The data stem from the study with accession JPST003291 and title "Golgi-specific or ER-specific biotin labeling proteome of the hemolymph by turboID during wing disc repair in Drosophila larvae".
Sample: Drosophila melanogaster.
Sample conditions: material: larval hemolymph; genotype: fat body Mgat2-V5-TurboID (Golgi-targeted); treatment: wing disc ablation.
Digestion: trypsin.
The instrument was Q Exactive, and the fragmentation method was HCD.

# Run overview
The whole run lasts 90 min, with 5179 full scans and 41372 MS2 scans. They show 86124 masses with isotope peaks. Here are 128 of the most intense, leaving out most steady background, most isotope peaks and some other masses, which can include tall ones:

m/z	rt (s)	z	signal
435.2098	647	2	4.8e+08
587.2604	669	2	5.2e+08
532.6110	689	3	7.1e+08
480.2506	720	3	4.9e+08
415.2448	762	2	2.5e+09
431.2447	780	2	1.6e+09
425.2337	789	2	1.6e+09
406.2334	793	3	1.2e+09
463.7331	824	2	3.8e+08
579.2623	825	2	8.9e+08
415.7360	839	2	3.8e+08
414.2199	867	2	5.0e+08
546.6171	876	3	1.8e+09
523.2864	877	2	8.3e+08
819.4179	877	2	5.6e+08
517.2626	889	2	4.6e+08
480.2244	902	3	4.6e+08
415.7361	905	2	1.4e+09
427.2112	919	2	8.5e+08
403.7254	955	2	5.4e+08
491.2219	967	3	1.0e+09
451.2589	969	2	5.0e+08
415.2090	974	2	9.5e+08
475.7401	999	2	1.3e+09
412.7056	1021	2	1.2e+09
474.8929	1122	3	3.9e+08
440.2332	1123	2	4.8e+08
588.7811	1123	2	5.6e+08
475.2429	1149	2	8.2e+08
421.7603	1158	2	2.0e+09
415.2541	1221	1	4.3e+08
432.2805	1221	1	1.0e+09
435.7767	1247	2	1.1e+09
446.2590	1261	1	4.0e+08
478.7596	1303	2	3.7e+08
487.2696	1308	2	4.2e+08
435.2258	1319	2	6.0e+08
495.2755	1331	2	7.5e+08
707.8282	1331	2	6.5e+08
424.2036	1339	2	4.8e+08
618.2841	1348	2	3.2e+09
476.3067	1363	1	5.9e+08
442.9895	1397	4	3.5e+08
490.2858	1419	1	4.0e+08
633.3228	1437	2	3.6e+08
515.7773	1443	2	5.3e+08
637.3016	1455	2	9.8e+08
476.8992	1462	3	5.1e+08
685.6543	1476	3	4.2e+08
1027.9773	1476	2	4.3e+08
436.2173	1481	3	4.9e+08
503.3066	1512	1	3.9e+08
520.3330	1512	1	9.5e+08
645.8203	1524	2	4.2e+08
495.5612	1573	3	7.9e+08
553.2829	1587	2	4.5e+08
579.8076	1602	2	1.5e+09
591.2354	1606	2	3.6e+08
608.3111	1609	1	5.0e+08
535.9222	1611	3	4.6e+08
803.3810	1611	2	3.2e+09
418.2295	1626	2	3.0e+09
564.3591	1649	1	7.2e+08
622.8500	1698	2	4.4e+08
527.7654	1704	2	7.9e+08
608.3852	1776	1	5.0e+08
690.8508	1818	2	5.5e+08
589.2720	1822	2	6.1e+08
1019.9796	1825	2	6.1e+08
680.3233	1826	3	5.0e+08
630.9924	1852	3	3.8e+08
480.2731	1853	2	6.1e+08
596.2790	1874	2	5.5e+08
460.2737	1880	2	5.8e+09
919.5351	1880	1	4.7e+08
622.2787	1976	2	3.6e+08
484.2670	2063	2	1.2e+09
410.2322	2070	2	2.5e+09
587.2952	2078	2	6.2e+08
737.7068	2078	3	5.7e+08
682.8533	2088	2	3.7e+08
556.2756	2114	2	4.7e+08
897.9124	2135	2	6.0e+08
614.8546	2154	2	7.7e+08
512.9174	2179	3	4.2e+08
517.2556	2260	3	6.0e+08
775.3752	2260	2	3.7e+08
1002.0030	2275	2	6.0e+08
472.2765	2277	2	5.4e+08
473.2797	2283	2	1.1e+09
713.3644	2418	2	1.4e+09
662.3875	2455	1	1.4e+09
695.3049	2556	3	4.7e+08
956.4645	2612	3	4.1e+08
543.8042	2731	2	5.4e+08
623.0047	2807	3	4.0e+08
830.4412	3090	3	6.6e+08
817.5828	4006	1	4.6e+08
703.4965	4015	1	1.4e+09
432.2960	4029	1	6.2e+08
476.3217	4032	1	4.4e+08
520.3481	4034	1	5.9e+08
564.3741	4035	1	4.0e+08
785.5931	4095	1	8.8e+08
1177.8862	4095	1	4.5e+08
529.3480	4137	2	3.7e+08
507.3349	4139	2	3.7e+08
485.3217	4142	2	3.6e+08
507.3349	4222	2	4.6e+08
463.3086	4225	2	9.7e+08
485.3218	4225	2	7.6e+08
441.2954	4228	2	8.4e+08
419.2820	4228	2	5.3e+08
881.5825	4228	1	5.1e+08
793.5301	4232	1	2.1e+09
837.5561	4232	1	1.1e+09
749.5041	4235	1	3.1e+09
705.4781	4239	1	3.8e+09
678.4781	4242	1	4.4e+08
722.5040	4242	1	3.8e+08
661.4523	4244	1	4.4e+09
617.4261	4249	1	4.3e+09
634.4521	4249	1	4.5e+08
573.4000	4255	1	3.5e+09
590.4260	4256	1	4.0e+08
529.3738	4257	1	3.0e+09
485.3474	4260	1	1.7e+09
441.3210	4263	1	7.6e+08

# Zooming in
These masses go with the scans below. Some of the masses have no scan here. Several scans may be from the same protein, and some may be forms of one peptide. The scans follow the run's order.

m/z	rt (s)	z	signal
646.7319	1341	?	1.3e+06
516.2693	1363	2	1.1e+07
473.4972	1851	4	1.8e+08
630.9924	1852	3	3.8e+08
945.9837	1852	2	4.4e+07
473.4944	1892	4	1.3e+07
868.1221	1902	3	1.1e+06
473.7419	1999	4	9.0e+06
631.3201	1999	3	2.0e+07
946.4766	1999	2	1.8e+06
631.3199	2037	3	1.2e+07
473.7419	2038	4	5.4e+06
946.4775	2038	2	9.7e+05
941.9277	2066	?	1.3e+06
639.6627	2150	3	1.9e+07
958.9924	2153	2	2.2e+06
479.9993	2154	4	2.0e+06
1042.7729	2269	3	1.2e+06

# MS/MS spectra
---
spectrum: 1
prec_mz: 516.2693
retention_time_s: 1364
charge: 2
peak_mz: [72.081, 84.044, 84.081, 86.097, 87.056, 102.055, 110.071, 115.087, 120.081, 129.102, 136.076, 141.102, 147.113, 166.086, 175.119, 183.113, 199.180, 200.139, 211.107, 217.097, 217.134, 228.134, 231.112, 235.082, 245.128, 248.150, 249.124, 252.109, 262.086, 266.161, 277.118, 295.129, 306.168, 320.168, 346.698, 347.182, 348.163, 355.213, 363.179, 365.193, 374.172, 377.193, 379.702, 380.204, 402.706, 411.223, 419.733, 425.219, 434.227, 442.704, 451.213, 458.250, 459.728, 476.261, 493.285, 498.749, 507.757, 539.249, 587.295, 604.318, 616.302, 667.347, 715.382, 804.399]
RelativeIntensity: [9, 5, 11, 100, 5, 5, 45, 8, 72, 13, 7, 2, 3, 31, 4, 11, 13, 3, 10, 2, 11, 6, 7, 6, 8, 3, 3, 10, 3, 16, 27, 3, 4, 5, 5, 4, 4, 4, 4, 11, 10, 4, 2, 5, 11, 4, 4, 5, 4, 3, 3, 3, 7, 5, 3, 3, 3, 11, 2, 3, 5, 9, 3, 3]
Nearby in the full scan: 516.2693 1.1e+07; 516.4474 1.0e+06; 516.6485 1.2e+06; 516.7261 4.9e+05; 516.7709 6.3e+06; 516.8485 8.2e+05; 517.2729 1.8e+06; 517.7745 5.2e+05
Annotation:
- 166.086: y1 +F
- 295.129: y2 +E
- 539.249: y4 +PF
- 667.347: y5 +K
- 804.399: y6 +H
- 402.706: y6++
- 459.728: y7++ +N
- 228.134: b2 +LN
- 365.193: b3 +H
- 493.285: b4 +K
- 277.118: y2-H2O
- 451.213: y7-NH3++
- 211.107: b2-NH3
- 347.182: b3-H2O
- 348.163: b3-NH3
- 476.261: b4-NH3
- 425.219: b7-NH3++
- 200.139: a2
- 507.757: precursor-NH3++
- 217.134: PF-CO internal
- 245.128: PF internal
- 252.109: NH internal
- 266.161: HK internal
- 374.172: PFE internal
- 380.204: NHK internal
- 84.044: Imm-E-H2O
- 84.081: Imm-K-NH3
- 86.097: Imm-L/I
- 87.056: Imm-N
- 102.055: Imm-E
- 110.071: Imm-H
- 120.081: Imm-F
Likeliest peptide: LNHKPFEF
Confidence: high
Protein: Larval serum protein 2 (Lsp2, Q24388)

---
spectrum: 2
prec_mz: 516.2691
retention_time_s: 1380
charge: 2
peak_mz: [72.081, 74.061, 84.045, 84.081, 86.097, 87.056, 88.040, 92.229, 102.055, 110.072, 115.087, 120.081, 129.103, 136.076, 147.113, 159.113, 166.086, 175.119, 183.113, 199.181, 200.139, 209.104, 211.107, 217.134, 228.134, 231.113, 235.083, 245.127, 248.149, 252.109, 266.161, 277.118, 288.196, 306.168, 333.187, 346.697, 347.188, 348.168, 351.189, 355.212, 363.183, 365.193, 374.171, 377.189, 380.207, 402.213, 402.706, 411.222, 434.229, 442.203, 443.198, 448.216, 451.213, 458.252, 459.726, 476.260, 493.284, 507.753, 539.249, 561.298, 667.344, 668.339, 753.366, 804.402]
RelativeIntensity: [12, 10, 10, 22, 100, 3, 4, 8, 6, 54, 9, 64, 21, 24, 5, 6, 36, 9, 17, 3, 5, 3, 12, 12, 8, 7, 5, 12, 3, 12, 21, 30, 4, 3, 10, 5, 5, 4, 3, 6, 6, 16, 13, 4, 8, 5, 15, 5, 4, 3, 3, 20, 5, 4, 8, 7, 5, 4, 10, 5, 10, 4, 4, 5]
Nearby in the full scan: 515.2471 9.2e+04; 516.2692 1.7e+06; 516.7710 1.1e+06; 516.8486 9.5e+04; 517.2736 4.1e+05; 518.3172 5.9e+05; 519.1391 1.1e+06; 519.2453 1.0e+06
Same precursor as scan 1 and at about the same time. Shared peaks include that scan's b3, b4, y1, y4, y5, y6, y6++ and y7++.
Annotation:
- 166.086: y1 +F
- 539.249: y4 +PFE
- 667.344: y5 +K
- 804.402: y6 +H
- 402.706: y6++
- 459.726: y7++ +N
- 228.134: b2 +LN
- 365.193: b3 +H
- 493.284: b4 +K
- 277.118: y2-H2O
- 451.213: y7-NH3++
- 211.107: b2-NH3
- 348.168: b3-NH3
- 476.260: b4-NH3
- 200.139: a2
- 507.753: precursor-NH3++
- 217.134: PF-CO internal
- 245.127: PF internal
- 252.109: NH internal
- 266.161: HK internal
- 374.171: PFE internal
- 84.045: Imm-E-H2O
- 84.081: Imm-K-NH3
- 86.097: Imm-L/I
- 87.056: Imm-N
- 102.055: Imm-E
- 110.072: Imm-H
- 120.081: Imm-F
Likeliest peptide: LNHKPFEF
Confidence: high
Protein: Larval serum protein 2 (Lsp2, Q24388)

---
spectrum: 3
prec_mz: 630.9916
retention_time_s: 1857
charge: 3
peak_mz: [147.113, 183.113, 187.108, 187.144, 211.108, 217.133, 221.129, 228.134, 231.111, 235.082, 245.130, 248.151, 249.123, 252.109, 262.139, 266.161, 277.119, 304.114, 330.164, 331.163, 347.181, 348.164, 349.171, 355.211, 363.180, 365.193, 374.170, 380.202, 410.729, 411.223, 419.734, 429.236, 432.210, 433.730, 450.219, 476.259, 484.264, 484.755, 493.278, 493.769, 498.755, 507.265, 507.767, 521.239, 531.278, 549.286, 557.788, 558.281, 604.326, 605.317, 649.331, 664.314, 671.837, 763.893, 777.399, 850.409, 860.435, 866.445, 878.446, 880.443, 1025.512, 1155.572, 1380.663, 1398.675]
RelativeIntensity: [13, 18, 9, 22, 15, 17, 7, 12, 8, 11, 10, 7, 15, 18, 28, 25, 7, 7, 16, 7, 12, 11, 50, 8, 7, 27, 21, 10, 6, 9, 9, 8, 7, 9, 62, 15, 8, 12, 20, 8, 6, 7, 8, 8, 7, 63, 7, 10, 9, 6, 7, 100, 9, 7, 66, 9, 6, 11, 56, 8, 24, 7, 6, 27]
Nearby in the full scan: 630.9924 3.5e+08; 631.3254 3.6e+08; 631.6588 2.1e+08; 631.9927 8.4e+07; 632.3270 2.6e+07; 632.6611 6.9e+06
Against scan 1, this peptide measures about 859.43 Da heavier. Recurring here: that scan's b2 and b3. Shifted by that mass: that scan's y1 to 1025.512 (y9 here), y4 to 1398.675 (y12 here).
Annotation:
- 147.113: y1 +K
- 262.139: y2 +D
- 349.171: y3 +S
- 450.219: y4 +T
- 549.286: y5 +V
- 664.314: y6 +D
- 777.399: y7 +L
- 878.446: y8 +T
- 1025.512: y9 +F
- 1398.675: y12 +PFE
- 763.893: y13++ +K
- 228.134: b2 +LN
- 365.193: b3 +H
- 866.445: b7
- 433.730: b7++
- 507.265: b8++ +F
- 557.788: b9++ +T
- 671.837: b11++ +LD
- 331.163: y3-H2O
- 432.210: y4-H2O
- 531.278: y5-H2O
- 380.202: y7-H2O++
- 860.435: y8-H2O
- 1380.663: y12-H2O
- 880.443: y15-H2O++
- 211.108: b2-NH3
- 347.181: b3-H2O
- 348.164: b3-NH3
- 476.259: b4-NH3
- 498.755: b8-NH3++
- 605.317: b10-H2O++
- 217.133: PF-CO internal
- 221.129: FT-CO internal
- 231.111: FT-H2O internal
- 245.130: PF internal
- 249.123: FT internal
- 252.109: NH internal
- 266.161: HK internal
- 277.119: FE internal
- 304.114: TSD internal
- 330.164: TLD internal
- 374.170: PFE internal
- 429.236: TLDV internal
- 521.239: PFEF internal
- 507.767: b8++ isotope
Likeliest peptide: LNHKPFEFTLDVTSDK
Confidence: high
Protein: Larval serum protein 2 (Lsp2, Q24388)

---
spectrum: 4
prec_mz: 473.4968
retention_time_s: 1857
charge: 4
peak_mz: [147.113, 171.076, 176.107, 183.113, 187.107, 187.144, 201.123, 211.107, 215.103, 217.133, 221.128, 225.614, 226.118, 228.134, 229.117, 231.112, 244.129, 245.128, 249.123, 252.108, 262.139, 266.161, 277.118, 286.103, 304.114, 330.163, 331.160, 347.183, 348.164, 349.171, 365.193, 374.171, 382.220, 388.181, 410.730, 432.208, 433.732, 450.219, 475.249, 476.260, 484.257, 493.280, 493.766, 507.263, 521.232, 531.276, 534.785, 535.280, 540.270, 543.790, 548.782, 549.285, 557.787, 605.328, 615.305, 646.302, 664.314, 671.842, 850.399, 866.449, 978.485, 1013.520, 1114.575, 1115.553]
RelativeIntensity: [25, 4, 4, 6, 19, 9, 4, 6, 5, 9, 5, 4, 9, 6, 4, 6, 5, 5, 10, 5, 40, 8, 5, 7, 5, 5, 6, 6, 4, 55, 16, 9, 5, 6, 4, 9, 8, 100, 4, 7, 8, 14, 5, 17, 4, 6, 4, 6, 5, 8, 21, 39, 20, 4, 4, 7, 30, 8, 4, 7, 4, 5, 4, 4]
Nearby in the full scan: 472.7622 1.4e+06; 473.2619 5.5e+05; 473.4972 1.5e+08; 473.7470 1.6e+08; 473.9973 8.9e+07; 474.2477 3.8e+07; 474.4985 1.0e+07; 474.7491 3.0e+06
Same neutral mass as scan 3, in a different charge state and at about the same time. Shared peaks include that scan's b9++, b11++, y1, y2, y3, y4, y5 and y6.
Annotation:
- 147.113: y1 +K
- 262.139: y2 +D
- 349.171: y3 +S
- 450.219: y4 +T
- 225.614: y4++
- 549.285: y5 +V
- 664.314: y6 +D
- 228.134: b2 +LN
- 365.193: b3 +H
- 866.449: b7
- 433.732: b7++
- 1013.520: b8 +F
- 507.263: b8++
- 1114.575: b9 +T
- 557.787: b9++
- 671.842: b11++ +LD
- 244.129: y2-H2O
- 331.160: y3-H2O
- 432.208: y4-H2O
- 531.276: y5-H2O
- 646.302: y6-H2O
- 211.107: b2-NH3
- 347.183: b3-H2O
- 348.164: b3-NH3
- 476.260: b4-NH3
- 548.782: b9-H2O++
- 605.328: b10-H2O++
- 183.113: VT-H2O internal
- 187.107: DV-CO internal
- 201.123: VT internal
- 215.103: DV internal
- 217.133: PF-CO internal
- 221.128: FT-CO internal
- 229.117: LD internal
- 231.112: FT-H2O internal
- 245.128: PF internal
- 249.123: FT internal
- 252.108: NH internal
- 266.161: HK internal
- 277.118: FE internal
- 286.103: TSD-H2O internal
- 304.114: TSD internal
- 330.163: TLD internal
- 374.171: PFE internal
Likeliest peptide: LNHKPFEFTLDVTSDK
Confidence: high
Protein: Larval serum protein 2 (Lsp2, Q24388)

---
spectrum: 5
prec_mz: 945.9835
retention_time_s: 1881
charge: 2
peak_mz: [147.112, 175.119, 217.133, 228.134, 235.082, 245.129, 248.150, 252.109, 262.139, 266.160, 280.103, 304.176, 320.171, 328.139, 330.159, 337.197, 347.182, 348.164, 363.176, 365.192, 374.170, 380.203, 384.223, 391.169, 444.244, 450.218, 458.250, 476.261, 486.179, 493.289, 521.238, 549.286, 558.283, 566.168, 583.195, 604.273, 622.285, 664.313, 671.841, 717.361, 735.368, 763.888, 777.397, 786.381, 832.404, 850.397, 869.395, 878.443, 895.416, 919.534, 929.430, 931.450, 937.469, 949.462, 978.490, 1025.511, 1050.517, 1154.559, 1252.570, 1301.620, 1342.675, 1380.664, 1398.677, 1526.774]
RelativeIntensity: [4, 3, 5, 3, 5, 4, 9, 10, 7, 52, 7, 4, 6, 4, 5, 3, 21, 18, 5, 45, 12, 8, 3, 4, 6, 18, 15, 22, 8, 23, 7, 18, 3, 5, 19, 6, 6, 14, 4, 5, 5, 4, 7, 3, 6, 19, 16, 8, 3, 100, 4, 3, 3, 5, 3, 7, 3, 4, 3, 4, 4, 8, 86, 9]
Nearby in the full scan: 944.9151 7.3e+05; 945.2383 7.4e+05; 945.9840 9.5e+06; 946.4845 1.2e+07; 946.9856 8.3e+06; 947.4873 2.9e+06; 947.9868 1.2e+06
The same neutral mass as scan 3, at another charge and at about the same time. Recurring here: scan 3's y4, y5, y6, y7, y8, y9, y12 and y13++.
Annotation:
- 147.112: y1 +K
- 262.139: y2 +D
- 450.218: y4 +TS
- 549.286: y5 +V
- 664.313: y6 +D
- 777.397: y7 +L
- 878.443: y8 +T
- 1025.511: y9 +F
- 1154.559: y10 +E
- 1301.620: y11 +F
- 1398.677: y12 +P
- 1526.774: y13 +K
- 763.888: y13++
- 228.134: b2 +LN
- 365.192: b3 +H
- 493.289: b4 +K
- 1342.675: b11
- 671.841: b11++
- 1380.664: y12-H2O
- 347.182: b3-H2O
- 348.164: b3-NH3
- 476.261: b4-NH3
- 337.197: a3
- 937.469: precursor-NH3++
- 217.133: PF-CO internal
- 245.129: PF internal
- 252.109: NH internal
- 266.160: HK internal
- 374.170: PFE internal
- 380.203: NHK internal
- 521.238: PFEF internal
- 622.285: PFEFT internal
- 735.368: PFEFTL internal
Likeliest peptide: LNHKPFEFTLDVTSDK
Confidence: high
Protein: Larval serum protein 2 (Lsp2, Q24388)

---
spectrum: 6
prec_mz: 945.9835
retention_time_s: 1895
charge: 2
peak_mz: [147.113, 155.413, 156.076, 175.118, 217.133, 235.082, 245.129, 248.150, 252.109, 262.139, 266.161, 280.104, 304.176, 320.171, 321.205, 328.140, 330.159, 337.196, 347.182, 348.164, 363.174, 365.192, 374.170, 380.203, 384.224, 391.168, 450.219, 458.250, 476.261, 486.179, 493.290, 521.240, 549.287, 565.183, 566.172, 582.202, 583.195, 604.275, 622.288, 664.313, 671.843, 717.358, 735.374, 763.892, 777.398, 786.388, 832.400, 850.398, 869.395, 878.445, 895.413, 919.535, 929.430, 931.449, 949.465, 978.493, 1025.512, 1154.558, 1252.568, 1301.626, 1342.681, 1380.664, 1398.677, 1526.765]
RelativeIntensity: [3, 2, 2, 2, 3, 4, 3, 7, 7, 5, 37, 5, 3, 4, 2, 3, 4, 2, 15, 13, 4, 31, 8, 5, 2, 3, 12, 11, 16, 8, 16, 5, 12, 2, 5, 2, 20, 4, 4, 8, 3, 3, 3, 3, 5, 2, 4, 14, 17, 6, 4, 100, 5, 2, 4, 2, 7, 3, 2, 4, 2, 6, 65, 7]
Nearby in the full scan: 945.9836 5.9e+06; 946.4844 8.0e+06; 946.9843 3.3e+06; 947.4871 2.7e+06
The same precursor as scan 5 and at about the same time. Recurring here: scan 5's y7, y8, y9, y10, y11, y12, y13 and y13++.
Annotation:
- 147.113: y1 +K
- 262.139: y2 +D
- 450.219: y4 +TS
- 549.287: y5 +V
- 664.313: y6 +D
- 777.398: y7 +L
- 878.445: y8 +T
- 1025.512: y9 +F
- 1154.558: y10 +E
- 1301.626: y11 +F
- 1398.677: y12 +P
- 1526.765: y13 +K
- 763.892: y13++
- 365.192: b3 +LNH
- 493.290: b4 +K
- 1342.681: b11
- 671.843: b11++
- 1380.664: y12-H2O
- 347.182: b3-H2O
- 348.164: b3-NH3
- 476.261: b4-NH3
- 337.196: a3
- 217.133: PF-CO internal
- 245.129: PF internal
- 252.109: NH internal
- 266.161: HK internal
- 374.170: PFE internal
- 380.203: NHK internal
- 521.240: PFEF internal
- 622.288: PFEFT internal
- 735.374: PFEFTL internal
Likeliest peptide: LNHKPFEFTLDVTSDK
Confidence: high
Protein: Larval serum protein 2 (Lsp2, Q24388)

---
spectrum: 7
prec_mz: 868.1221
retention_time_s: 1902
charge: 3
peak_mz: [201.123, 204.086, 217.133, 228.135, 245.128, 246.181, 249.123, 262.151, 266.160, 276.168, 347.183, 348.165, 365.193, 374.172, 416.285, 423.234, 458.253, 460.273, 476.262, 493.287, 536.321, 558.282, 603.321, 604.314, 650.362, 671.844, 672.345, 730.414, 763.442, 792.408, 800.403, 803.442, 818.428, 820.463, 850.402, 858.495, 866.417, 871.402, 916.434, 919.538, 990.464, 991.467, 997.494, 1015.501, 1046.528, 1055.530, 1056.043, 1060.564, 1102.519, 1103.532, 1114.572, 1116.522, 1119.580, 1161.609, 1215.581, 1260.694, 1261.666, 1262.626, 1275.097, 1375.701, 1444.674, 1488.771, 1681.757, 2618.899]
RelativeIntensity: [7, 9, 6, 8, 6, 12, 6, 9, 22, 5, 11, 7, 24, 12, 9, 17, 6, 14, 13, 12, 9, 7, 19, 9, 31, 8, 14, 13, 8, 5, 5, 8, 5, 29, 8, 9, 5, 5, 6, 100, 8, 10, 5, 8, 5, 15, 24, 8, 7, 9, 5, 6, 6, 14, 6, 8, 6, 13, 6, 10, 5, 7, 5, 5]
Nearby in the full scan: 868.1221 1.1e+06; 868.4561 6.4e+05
Compared with scan 4, this peptide measures about 711.39 Da heavier. The peaks in common include scan 4's b2, b3, b9 and b11++. Moved by the same mass: that scan's y1 to 858.495 (y8 here), y3 to 1060.564 (y10 here), y4 to 1161.609 (y11 here), y5 to 1260.694 (y12 here), y6 to 1375.701 (y13 here).
Annotation:
- 246.181: y2 +VK
- 416.285: y4 +AV
- 266.160: y5++ +D
- 730.414: y7 +AQ
- 858.495: y8 +K
- 1060.564: y10 +SD
- 1161.609: y11 +T
- 1260.694: y12 +V
- 1375.701: y13 +D
- 1488.771: y14 +L
- 1055.530: y19++
- 1119.580: y20++ +K
- 792.408: y21+++ +H
- 228.135: b2 +LN
- 365.193: b3 +H
- 493.287: b4 +K
- 1114.572: b9
- 671.844: b11++ +LD
- 1046.528: y19-H2O++
- 347.183: b3-H2O
- 348.165: b3-NH3
- 476.262: b4-NH3
- 374.172: PFE internal
Likeliest peptide: LNHKPFEFTLDVTSDKAQDAVVK
Confidence: high
Protein: Larval serum protein 2 (Lsp2, Q24388)

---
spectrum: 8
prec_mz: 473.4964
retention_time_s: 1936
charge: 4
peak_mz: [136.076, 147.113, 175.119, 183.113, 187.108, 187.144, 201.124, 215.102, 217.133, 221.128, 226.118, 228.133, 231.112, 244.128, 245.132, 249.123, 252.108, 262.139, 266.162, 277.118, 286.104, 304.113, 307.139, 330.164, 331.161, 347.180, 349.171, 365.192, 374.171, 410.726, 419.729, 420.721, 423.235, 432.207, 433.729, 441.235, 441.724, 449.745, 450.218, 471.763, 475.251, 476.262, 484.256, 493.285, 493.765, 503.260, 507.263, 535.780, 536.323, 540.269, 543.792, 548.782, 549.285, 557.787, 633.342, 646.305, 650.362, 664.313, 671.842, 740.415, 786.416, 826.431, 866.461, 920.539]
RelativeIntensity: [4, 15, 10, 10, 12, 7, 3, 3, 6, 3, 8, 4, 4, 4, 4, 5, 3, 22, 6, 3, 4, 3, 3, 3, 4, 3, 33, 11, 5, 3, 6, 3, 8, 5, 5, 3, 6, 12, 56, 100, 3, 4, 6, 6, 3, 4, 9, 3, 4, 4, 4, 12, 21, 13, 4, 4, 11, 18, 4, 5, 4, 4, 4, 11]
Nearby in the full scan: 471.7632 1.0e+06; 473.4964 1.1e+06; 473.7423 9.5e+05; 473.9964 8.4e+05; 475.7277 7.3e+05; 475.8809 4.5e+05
The same precursor as scan 4. Recurring here: scan 4's b9++, b11++, y1, y2, y3, y4, y5 and y6.
Annotation:
- 147.113: y1 +K
- 262.139: y2 +D
- 349.171: y3 +S
- 450.218: y4 +T
- 549.285: y5 +V
- 664.313: y6 +D
- 228.133: b2 +LN
- 365.192: b3 +H
- 493.285: b4 +K
- 433.729: b7++ +PFE
- 507.263: b8++ +F
- 557.787: b9++ +T
- 671.842: b11++ +LD
- 244.128: y2-H2O
- 331.161: y3-H2O
- 432.207: y4-H2O
- 646.305: y6-H2O
- 347.180: b3-H2O
- 476.262: b4-NH3
- 548.782: b9-H2O++
- 183.113: VT-H2O internal
- 187.108: DV-CO internal
- 201.124: VT internal
- 215.102: DV internal
- 221.128: FT-CO internal
- 231.112: FT-H2O internal
- 249.123: FT internal
- 252.108: NH internal
- 266.162: HK internal
- 277.118: FE internal
- 286.104: TSD-H2O internal
- 304.113: TSD internal
- 330.164: TLD internal
- 374.171: PFE internal
Likeliest peptide: LNHKPFEFTLDVTSDK
Confidence: high
Protein: Larval serum protein 2 (Lsp2, Q24388)

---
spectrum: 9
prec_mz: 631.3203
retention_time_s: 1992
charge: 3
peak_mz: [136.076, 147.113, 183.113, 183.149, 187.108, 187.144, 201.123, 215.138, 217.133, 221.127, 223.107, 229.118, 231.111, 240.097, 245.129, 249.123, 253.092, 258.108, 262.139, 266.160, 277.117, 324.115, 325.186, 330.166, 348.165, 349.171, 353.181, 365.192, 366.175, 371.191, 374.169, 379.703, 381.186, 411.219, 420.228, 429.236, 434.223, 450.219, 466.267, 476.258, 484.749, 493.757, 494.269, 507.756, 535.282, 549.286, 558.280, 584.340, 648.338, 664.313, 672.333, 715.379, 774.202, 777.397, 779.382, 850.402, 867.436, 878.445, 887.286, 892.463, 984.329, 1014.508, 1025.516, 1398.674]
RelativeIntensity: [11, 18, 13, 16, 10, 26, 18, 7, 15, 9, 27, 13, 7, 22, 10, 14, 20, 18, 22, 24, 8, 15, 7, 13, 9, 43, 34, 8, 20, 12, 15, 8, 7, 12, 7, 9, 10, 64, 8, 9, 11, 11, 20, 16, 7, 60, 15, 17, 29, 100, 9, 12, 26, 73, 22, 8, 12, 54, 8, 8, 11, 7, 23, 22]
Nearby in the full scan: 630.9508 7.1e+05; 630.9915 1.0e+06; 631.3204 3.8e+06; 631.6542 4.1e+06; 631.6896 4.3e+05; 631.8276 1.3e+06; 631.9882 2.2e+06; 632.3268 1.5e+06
Against scan 4, this peptide measures about 0.98 Da heavier. Shared peaks include scan 4's y1, y2, y3, y4, y5 and y6. Moved by the same mass, divided by the ion's charge: that scan's b2 to 229.118, b3 to 366.175, b7 to 867.436, b7++ to 434.223, b8 to 1014.508.
Annotation:
- 147.113: y1 +K
- 262.139: y2 +D
- 349.171: y3 +S
- 450.219: y4 +T
- 549.286: y5 +V
- 664.313: y6 +D
- 777.397: y7 +L
- 878.445: y8 +T
- 1025.516: y9 +F
- 1398.674: y12 +PFE
- 229.118: b2 +LN[Deamidated]
- 366.175: b3 +H
- 494.269: b4 +K
- 867.436: b7 +PFE
- 434.223: b7++
- 1014.508: b8 +F
- 507.756: b8++
- 558.280: b9++ +T
- 672.333: b11++ +LD
- 348.165: b3-H2O
- 476.258: b4-H2O
- 850.402: b7-NH3
- 201.123: a2
- 187.144: TL-CO internal
- 215.138: TL internal
- 217.133: PF-CO internal
- 221.127: FT-CO internal
- 231.111: FT-H2O internal
- 245.129: PF internal
- 249.123: FT internal
- 253.092: N[Deamidated]H internal
- 266.160: HK internal
- 277.117: FE internal
- 330.166: TLD internal
- 374.169: PFE internal
- 381.186: N[Deamidated]HK internal
- 429.236: TLDV internal
Likeliest peptide: LN[Deamidated]HKPFEFTLDVTSDK
Confidence: fairly high
Protein: Larval serum protein 2 (Lsp2, Q24388)

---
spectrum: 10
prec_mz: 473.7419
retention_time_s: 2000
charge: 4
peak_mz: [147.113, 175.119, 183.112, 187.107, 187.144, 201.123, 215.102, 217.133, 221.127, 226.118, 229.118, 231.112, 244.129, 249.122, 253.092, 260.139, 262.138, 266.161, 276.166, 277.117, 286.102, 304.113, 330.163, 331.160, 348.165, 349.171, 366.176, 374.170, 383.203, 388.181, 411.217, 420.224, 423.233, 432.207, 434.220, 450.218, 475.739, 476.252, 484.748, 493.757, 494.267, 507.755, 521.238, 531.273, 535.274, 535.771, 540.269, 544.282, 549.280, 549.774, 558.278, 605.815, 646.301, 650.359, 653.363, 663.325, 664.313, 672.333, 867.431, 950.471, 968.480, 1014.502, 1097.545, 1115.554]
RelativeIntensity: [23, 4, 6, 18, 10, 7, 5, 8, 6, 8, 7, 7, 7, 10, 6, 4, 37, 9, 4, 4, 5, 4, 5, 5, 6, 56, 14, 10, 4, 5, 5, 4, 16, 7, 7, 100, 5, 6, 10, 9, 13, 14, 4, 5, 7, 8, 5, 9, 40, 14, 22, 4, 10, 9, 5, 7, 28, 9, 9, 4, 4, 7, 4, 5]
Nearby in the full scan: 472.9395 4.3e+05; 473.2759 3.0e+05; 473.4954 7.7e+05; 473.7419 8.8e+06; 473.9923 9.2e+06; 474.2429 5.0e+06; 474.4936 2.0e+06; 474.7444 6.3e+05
Same neutral mass as scan 9, at another charge and at about the same time. The peaks in common include that scan's b8++, b9++, b11++, y1, y2, y3, y4 and y6.
Annotation:
- 147.113: y1 +K
- 262.138: y2 +D
- 349.171: y3 +S
- 450.218: y4 +T
- 664.313: y6 +DV
- 229.118: b2 +LN[Deamidated]
- 366.176: b3 +H
- 494.267: b4 +K
- 867.431: b7 +PFE
- 434.220: b7++
- 1014.502: b8 +F
- 507.755: b8++
- 1115.554: b9 +T
- 558.278: b9++
- 672.333: b11++ +LD
- 244.129: y2-H2O
- 331.160: y3-H2O
- 432.207: y4-H2O
- 531.273: y5-H2O
- 646.301: y6-H2O
- 348.165: b3-H2O
- 1097.545: b9-H2O
- 605.815: b10-H2O++
- 663.325: b11-H2O++
- 201.123: a2
- 187.107: DV-CO internal
- 215.102: DV internal
- 221.127: FT-CO internal
- 231.112: FT-H2O internal
- 249.122: FT internal
- 253.092: N[Deamidated]H internal
- 266.161: HK internal
- 277.117: FE internal
- 286.102: TSD-H2O internal
- 304.113: TSD internal
- 330.163: TLD internal
- 374.170: PFE internal
- 521.238: PFEF internal
Likeliest peptide: LN[Deamidated]HKPFEFTLDVTSDK
Confidence: fairly high
Protein: Larval serum protein 2 (Lsp2, Q24388)

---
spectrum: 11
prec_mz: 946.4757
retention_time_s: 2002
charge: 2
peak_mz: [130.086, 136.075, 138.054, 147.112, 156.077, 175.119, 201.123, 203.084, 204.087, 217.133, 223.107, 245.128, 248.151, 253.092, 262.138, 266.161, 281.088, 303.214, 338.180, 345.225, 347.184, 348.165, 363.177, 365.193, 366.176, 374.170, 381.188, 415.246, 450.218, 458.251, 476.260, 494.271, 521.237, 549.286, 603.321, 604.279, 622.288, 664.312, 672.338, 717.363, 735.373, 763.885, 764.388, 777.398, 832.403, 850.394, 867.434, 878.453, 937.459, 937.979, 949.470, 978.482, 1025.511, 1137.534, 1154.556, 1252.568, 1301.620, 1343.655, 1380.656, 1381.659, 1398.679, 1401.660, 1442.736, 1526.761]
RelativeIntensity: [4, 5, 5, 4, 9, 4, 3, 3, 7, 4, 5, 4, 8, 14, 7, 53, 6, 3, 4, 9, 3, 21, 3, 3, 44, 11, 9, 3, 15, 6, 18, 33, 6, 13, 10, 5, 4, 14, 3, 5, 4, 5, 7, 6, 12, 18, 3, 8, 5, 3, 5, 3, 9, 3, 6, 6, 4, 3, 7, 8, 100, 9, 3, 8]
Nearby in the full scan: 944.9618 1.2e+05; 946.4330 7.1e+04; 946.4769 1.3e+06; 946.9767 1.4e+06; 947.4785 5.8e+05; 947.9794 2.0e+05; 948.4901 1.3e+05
The same neutral mass as scan 10, in a different charge state and at about the same time. Shared peaks include scan 10's b3, b4, b7, b11++, y1, y2, y4 and y6.
Annotation:
- 147.112: y1 +K
- 262.138: y2 +D
- 450.218: y4 +TS
- 549.286: y5 +V
- 664.312: y6 +D
- 777.398: y7 +L
- 878.453: y8 +T
- 1025.511: y9 +F
- 1154.556: y10 +E
- 1301.620: y11 +F
- 1398.679: y12 +P
- 1526.761: y13 +K
- 763.885: y13++
- 366.176: b3 +LN[Deamidated]H
- 494.271: b4 +K
- 867.434: b7 +PFE
- 1343.655: b11
- 672.338: b11++
- 1442.736: b12 +V
- 130.086: y1-NH3
- 1137.534: y10-NH3
- 1380.656: y12-H2O
- 1381.659: y12-NH3
- 348.165: b3-H2O
- 476.260: b4-H2O
- 850.394: b7-NH3
- 201.123: a2
- 338.180: a3
- 937.459: precursor-H2O++
- 217.133: PF-CO internal
- 245.128: PF internal
- 253.092: N[Deamidated]H internal
- 266.161: HK internal
- 374.170: PFE internal
- 381.188: N[Deamidated]HK internal
- 521.237: PFEF internal
- 622.288: PFEFT internal
- 735.373: PFEFTL internal
- 764.388: y13++ isotope
Likeliest peptide: LN[Deamidated]HKPFEFTLDVTSDK
Confidence: high
Protein: Larval serum protein 2 (Lsp2, Q24388)

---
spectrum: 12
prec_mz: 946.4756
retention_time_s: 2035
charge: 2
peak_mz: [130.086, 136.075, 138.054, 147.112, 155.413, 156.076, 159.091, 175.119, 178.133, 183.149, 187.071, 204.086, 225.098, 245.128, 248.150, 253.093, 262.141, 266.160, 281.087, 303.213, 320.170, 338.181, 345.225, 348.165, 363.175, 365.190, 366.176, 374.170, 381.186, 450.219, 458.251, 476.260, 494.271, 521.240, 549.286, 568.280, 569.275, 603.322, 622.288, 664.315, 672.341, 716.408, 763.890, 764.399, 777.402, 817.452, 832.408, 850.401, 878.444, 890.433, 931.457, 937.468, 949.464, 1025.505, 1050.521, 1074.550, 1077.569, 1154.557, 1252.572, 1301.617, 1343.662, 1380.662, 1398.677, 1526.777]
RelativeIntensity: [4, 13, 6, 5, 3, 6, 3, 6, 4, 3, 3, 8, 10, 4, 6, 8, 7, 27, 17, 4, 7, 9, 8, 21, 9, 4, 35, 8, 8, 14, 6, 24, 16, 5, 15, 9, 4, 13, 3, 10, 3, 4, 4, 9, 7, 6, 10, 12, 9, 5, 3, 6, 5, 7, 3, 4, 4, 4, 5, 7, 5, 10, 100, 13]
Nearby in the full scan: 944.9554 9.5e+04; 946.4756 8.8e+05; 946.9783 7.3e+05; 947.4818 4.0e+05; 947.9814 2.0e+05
Same precursor as scan 11. The peaks in common include that scan's y7, y8, y9, y10, y11, y12, y13 and y13++.
Annotation:
- 147.112: y1 +K
- 262.141: y2 +D
- 450.219: y4 +TS
- 549.286: y5 +V
- 664.315: y6 +D
- 777.402: y7 +L
- 878.444: y8 +T
- 1025.505: y9 +F
- 1154.557: y10 +E
- 1301.617: y11 +F
- 1398.677: y12 +P
- 1526.777: y13 +K
- 763.890: y13++
- 366.176: b3 +LN[Deamidated]H
- 494.271: b4 +K
- 1343.662: b11
- 672.341: b11++
- 130.086: y1-NH3
- 569.275: y10-NH3++
- 1380.662: y12-H2O
- 348.165: b3-H2O
- 476.260: b4-H2O
- 850.401: b7-NH3
- 338.181: a3
- 937.468: precursor-H2O++
- 225.098: N[Deamidated]H-CO internal
- 245.128: PF internal
- 253.093: N[Deamidated]H internal
- 266.160: HK internal
- 374.170: PFE internal
- 381.186: N[Deamidated]HK internal
- 521.240: PFEF internal
- 622.288: PFEFT internal
Likeliest peptide: LN[Deamidated]HKPFEFTLDVTSDK
Confidence: high
Protein: Larval serum protein 2 (Lsp2, Q24388)

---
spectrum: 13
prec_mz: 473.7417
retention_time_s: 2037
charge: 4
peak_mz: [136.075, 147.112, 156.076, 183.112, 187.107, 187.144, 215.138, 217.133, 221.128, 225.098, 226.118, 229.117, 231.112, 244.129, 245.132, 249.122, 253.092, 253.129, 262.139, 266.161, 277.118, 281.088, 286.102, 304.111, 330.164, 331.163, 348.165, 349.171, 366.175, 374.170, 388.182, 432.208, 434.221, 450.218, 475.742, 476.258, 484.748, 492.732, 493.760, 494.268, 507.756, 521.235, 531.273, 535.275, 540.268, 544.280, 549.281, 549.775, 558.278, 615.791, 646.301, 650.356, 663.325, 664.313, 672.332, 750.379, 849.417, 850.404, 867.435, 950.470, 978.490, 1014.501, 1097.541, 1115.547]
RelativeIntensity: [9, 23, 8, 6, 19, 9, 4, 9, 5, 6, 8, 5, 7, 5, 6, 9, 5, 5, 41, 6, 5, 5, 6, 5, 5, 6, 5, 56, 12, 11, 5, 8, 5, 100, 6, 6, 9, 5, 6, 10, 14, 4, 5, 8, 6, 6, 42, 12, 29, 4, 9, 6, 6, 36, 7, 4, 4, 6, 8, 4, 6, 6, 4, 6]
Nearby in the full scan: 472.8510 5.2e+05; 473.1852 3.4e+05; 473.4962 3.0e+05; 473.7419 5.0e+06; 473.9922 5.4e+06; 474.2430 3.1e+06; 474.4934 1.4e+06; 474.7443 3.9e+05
The same precursor as scan 10. The peaks in common include scan 10's b9, b9++, b11++, y1, y2, y3, y4 and y6.
Annotation:
- 147.112: y1 +K
- 262.139: y2 +D
- 349.171: y3 +S
- 450.218: y4 +T
- 549.281: y5 +V
- 664.313: y6 +D
- 229.117: b2 +LN[Deamidated]
- 366.175: b3 +H
- 494.268: b4 +K
- 867.435: b7 +PFE
- 434.221: b7++
- 1014.501: b8 +F
- 507.756: b8++
- 1115.547: b9 +T
- 558.278: b9++
- 672.332: b11++ +LD
- 244.129: y2-H2O
- 331.163: y3-H2O
- 432.208: y4-H2O
- 531.273: y5-H2O
- 646.301: y6-H2O
- 348.165: b3-H2O
- 476.258: b4-H2O
- 849.417: b7-H2O
- 850.404: b7-NH3
- 1097.541: b9-H2O
- 663.325: b11-H2O++
- 187.144: TL-CO internal
- 215.138: TL internal
- 221.128: FT-CO internal
- 225.098: N[Deamidated]H-CO internal
- 231.112: FT-H2O internal
- 249.122: FT internal
- 253.092: N[Deamidated]H internal
- 266.161: HK internal
- 277.118: FE internal
- 286.102: TSD-H2O internal
- 304.111: TSD internal
- 330.164: TLD internal
- 374.170: PFE internal
- 521.235: PFEF internal
Likeliest peptide: LN[Deamidated]HKPFEFTLDVTSDK
Confidence: fairly high
Protein: Larval serum protein 2 (Lsp2, Q24388)

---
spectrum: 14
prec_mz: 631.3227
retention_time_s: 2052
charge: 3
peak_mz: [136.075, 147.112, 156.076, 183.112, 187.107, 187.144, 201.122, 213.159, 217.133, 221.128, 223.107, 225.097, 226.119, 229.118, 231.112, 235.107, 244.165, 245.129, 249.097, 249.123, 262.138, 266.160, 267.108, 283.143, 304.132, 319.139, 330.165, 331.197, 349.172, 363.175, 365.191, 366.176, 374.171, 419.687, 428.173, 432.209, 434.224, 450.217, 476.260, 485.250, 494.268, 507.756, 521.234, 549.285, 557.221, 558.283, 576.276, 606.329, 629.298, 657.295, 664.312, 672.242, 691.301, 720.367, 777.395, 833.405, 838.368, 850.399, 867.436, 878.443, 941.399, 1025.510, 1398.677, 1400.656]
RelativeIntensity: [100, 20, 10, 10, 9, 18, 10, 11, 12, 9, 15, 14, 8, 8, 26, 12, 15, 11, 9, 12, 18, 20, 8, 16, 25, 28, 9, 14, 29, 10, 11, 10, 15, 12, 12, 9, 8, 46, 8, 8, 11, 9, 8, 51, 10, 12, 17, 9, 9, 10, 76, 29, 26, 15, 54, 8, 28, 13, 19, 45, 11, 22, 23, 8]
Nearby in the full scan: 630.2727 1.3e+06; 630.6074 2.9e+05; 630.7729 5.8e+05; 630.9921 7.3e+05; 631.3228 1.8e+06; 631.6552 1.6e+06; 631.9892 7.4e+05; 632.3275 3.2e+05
The same precursor as scan 9. Recurring here: scan 9's y3, y4, y5, y6, y7, y8, y9 and y12.
Annotation:
- 147.112: y1 +K
- 262.138: y2 +D
- 349.172: y3 +S
- 450.217: y4 +T
- 549.285: y5 +V
- 664.312: y6 +D
- 777.395: y7 +L
- 878.443: y8 +T
- 1025.510: y9 +F
- 1398.677: y12 +PFE
- 229.118: b2 +LN[Deamidated]
- 366.176: b3 +H
- 494.268: b4 +K
- 867.436: b7 +PFE
- 434.224: b7++
- 507.756: b8++ +F
- 558.283: b9++ +T
- 432.209: y4-H2O
- 476.260: b4-H2O
- 850.399: b7-NH3
- 201.122: a2
- 217.133: PF-CO internal
- 221.128: FT-CO internal
- 231.112: FT-H2O internal
- 245.129: PF internal
- 249.123: FT internal
- 266.160: HK internal
- 330.165: TLD internal
- 374.171: PFE internal
- 521.234: PFEF internal
Likeliest peptide: LN[Deamidated]HKPFEFTLDVTSDK
Confidence: fairly high
Protein: Larval serum protein 2 (Lsp2, Q24388)

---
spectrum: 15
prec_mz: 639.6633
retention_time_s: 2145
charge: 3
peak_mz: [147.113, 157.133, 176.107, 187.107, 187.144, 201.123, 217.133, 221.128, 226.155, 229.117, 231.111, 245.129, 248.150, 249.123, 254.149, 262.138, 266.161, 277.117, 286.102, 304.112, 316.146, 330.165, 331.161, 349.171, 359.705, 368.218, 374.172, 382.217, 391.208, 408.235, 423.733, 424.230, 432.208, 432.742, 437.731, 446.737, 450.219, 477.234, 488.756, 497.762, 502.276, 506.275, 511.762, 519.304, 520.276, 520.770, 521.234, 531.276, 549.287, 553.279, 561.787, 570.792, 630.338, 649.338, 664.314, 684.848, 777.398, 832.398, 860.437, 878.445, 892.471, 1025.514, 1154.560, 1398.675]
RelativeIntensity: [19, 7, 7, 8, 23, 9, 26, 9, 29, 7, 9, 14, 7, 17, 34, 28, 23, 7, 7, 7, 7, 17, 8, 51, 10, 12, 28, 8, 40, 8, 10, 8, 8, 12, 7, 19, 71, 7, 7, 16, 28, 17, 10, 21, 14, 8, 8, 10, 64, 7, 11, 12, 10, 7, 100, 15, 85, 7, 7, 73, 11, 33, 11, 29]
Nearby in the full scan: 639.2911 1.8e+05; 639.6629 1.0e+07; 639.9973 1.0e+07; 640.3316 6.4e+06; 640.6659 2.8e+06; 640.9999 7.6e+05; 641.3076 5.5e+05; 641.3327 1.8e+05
Compared with scan 4, the neutral mass is about 26.01 Da heavier. Shared peaks include that scan's y1, y2, y3, y4, y5 and y6. Shifted by that mass, divided by the ion's charge: that scan's b2 to 254.149, b3 to 391.208, b7 to 892.471, b7++ to 446.737, b8++ to 520.276.
Annotation:
- 147.113: y1 +K
- 262.138: y2 +D
- 349.171: y3 +S
- 450.219: y4 +T
- 549.287: y5 +V
- 664.314: y6 +D
- 777.398: y7 +L
- 878.445: y8 +T
- 1025.514: y9 +F
- 1154.560: y10 +E
- 1398.675: y12 +PF
- 254.149: b2 +[Delta:H(2)C(2)]-LN
- 391.208: b3 +H
- 519.304: b4 +K
- 382.217: b6++ +PF
- 892.471: b7 +E
- 446.737: b7++
- 520.276: b8++ +F
- 570.792: b9++ +T
- 684.848: b11++ +LD
- 331.161: y3-H2O
- 432.208: y4-H2O
- 531.276: y5-H2O
- 860.437: y8-H2O
- 502.276: b4-NH3
- 437.731: b7-H2O++
- 511.762: b8-NH3++
- 561.787: b9-H2O++
- 226.155: a2
- 201.123: VT internal
- 217.133: PF-CO internal
- 221.128: FT-CO internal
- 229.117: LD internal
- 231.111: FT-H2O internal
- 245.129: PF internal
- 249.123: FT internal
- 266.161: HK internal
- 277.117: FE internal
- 286.102: TSD-H2O internal
- 304.112: TSD internal
- 330.165: TLD internal
- 374.172: PFE internal
- 477.234: FTLD internal
Likeliest peptide: [Delta:H(2)C(2)]-LNHKPFEFTLDVTSDK
Confidence: fairly high
Protein: Larval serum protein 2 (Lsp2, Q24388)

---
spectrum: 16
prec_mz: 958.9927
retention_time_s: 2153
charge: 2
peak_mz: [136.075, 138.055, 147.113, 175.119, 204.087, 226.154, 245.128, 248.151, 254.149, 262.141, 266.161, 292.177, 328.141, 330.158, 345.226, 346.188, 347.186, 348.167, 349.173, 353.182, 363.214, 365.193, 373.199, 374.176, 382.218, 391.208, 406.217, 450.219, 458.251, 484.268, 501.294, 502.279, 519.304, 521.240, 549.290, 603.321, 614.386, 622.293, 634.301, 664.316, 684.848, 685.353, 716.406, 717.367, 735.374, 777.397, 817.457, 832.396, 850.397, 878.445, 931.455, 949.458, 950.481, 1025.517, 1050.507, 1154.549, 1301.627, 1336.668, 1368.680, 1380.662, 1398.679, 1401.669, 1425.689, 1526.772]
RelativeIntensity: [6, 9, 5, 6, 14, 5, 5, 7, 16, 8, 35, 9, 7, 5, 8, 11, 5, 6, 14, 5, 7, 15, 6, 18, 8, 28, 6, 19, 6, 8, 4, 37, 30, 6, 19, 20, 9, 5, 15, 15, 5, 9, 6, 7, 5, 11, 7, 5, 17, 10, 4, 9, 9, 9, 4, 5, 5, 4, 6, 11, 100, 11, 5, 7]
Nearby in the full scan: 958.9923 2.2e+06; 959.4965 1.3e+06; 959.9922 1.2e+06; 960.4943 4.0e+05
Same neutral mass as scan 15, at another charge and at about the same time. Shared peaks include that scan's y4, y5, y6, y7, y8, y9, y10 and y12.
Annotation:
- 147.113: y1 +K
- 262.141: y2 +D
- 349.173: y3 +S
- 450.219: y4 +T
- 549.290: y5 +V
- 664.316: y6 +D
- 777.397: y7 +L
- 878.445: y8 +T
- 1025.517: y9 +F
- 1154.549: y10 +E
- 1301.627: y11 +F
- 1398.679: y12 +P
- 1526.772: y13 +K
- 254.149: b2 +[Delta:H(2)C(2)]-LN
- 391.208: b3 +H
- 519.304: b4 +K
- 1368.680: b11
- 684.848: b11++
- 1380.662: y12-H2O
- 373.199: b3-H2O
- 501.294: b4-H2O
- 502.279: b4-NH3
- 226.154: a2
- 363.214: a3
- 950.481: precursor-NH3++
- 245.128: PF internal
- 266.161: HK internal
- 521.240: PFEF internal
- 735.374: PFEFTL internal
Likeliest peptide: [Delta:H(2)C(2)]-LNHKPFEFTLDVTSDK
Confidence: medium
Protein: Larval serum protein 2 (Lsp2, Q24388), if the peptide is right

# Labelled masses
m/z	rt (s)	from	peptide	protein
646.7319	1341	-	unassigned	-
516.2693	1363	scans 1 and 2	LNHKPFEF	Lsp2
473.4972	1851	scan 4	LNHKPFEFTLDVTSDK	Lsp2
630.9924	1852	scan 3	LNHKPFEFTLDVTSDK	Lsp2
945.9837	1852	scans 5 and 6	LNHKPFEFTLDVTSDK	Lsp2
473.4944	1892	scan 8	LNHKPFEFTLDVTSDK	Lsp2
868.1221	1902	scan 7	LNHKPFEFTLDVTSDKAQDAVVK	Lsp2
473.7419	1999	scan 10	LN[Deamidated]HKPFEFTLDVTSDK	Lsp2
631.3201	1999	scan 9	LN[Deamidated]HKPFEFTLDVTSDK	Lsp2
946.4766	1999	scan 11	LN[Deamidated]HKPFEFTLDVTSDK	Lsp2
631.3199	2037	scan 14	LN[Deamidated]HKPFEFTLDVTSDK	Lsp2
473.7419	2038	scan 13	LN[Deamidated]HKPFEFTLDVTSDK	Lsp2
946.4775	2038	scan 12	LN[Deamidated]HKPFEFTLDVTSDK	Lsp2
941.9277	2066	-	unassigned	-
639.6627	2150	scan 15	[Delta:H(2)C(2)]-LNHKPFEFTLDVTSDK	Lsp2
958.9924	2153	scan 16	[Delta:H(2)C(2)]-LNHKPFEFTLDVTSDK (uncertain)	Lsp2, if the peptide is right
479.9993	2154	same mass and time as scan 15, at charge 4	[Delta:H(2)C(2)]-LNHKPFEFTLDVTSDK	Lsp2
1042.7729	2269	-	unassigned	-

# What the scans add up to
- Scans 1, 2, 3, 4, 5, 6, 7, 8, 9, 10, 11, 12, 13, 14 and 15: 3 peptides of Larval serum protein 2 (Lsp2, Q24388). These scans cover residues 502-524 of its 701 residues. Scan 16 may belong here too.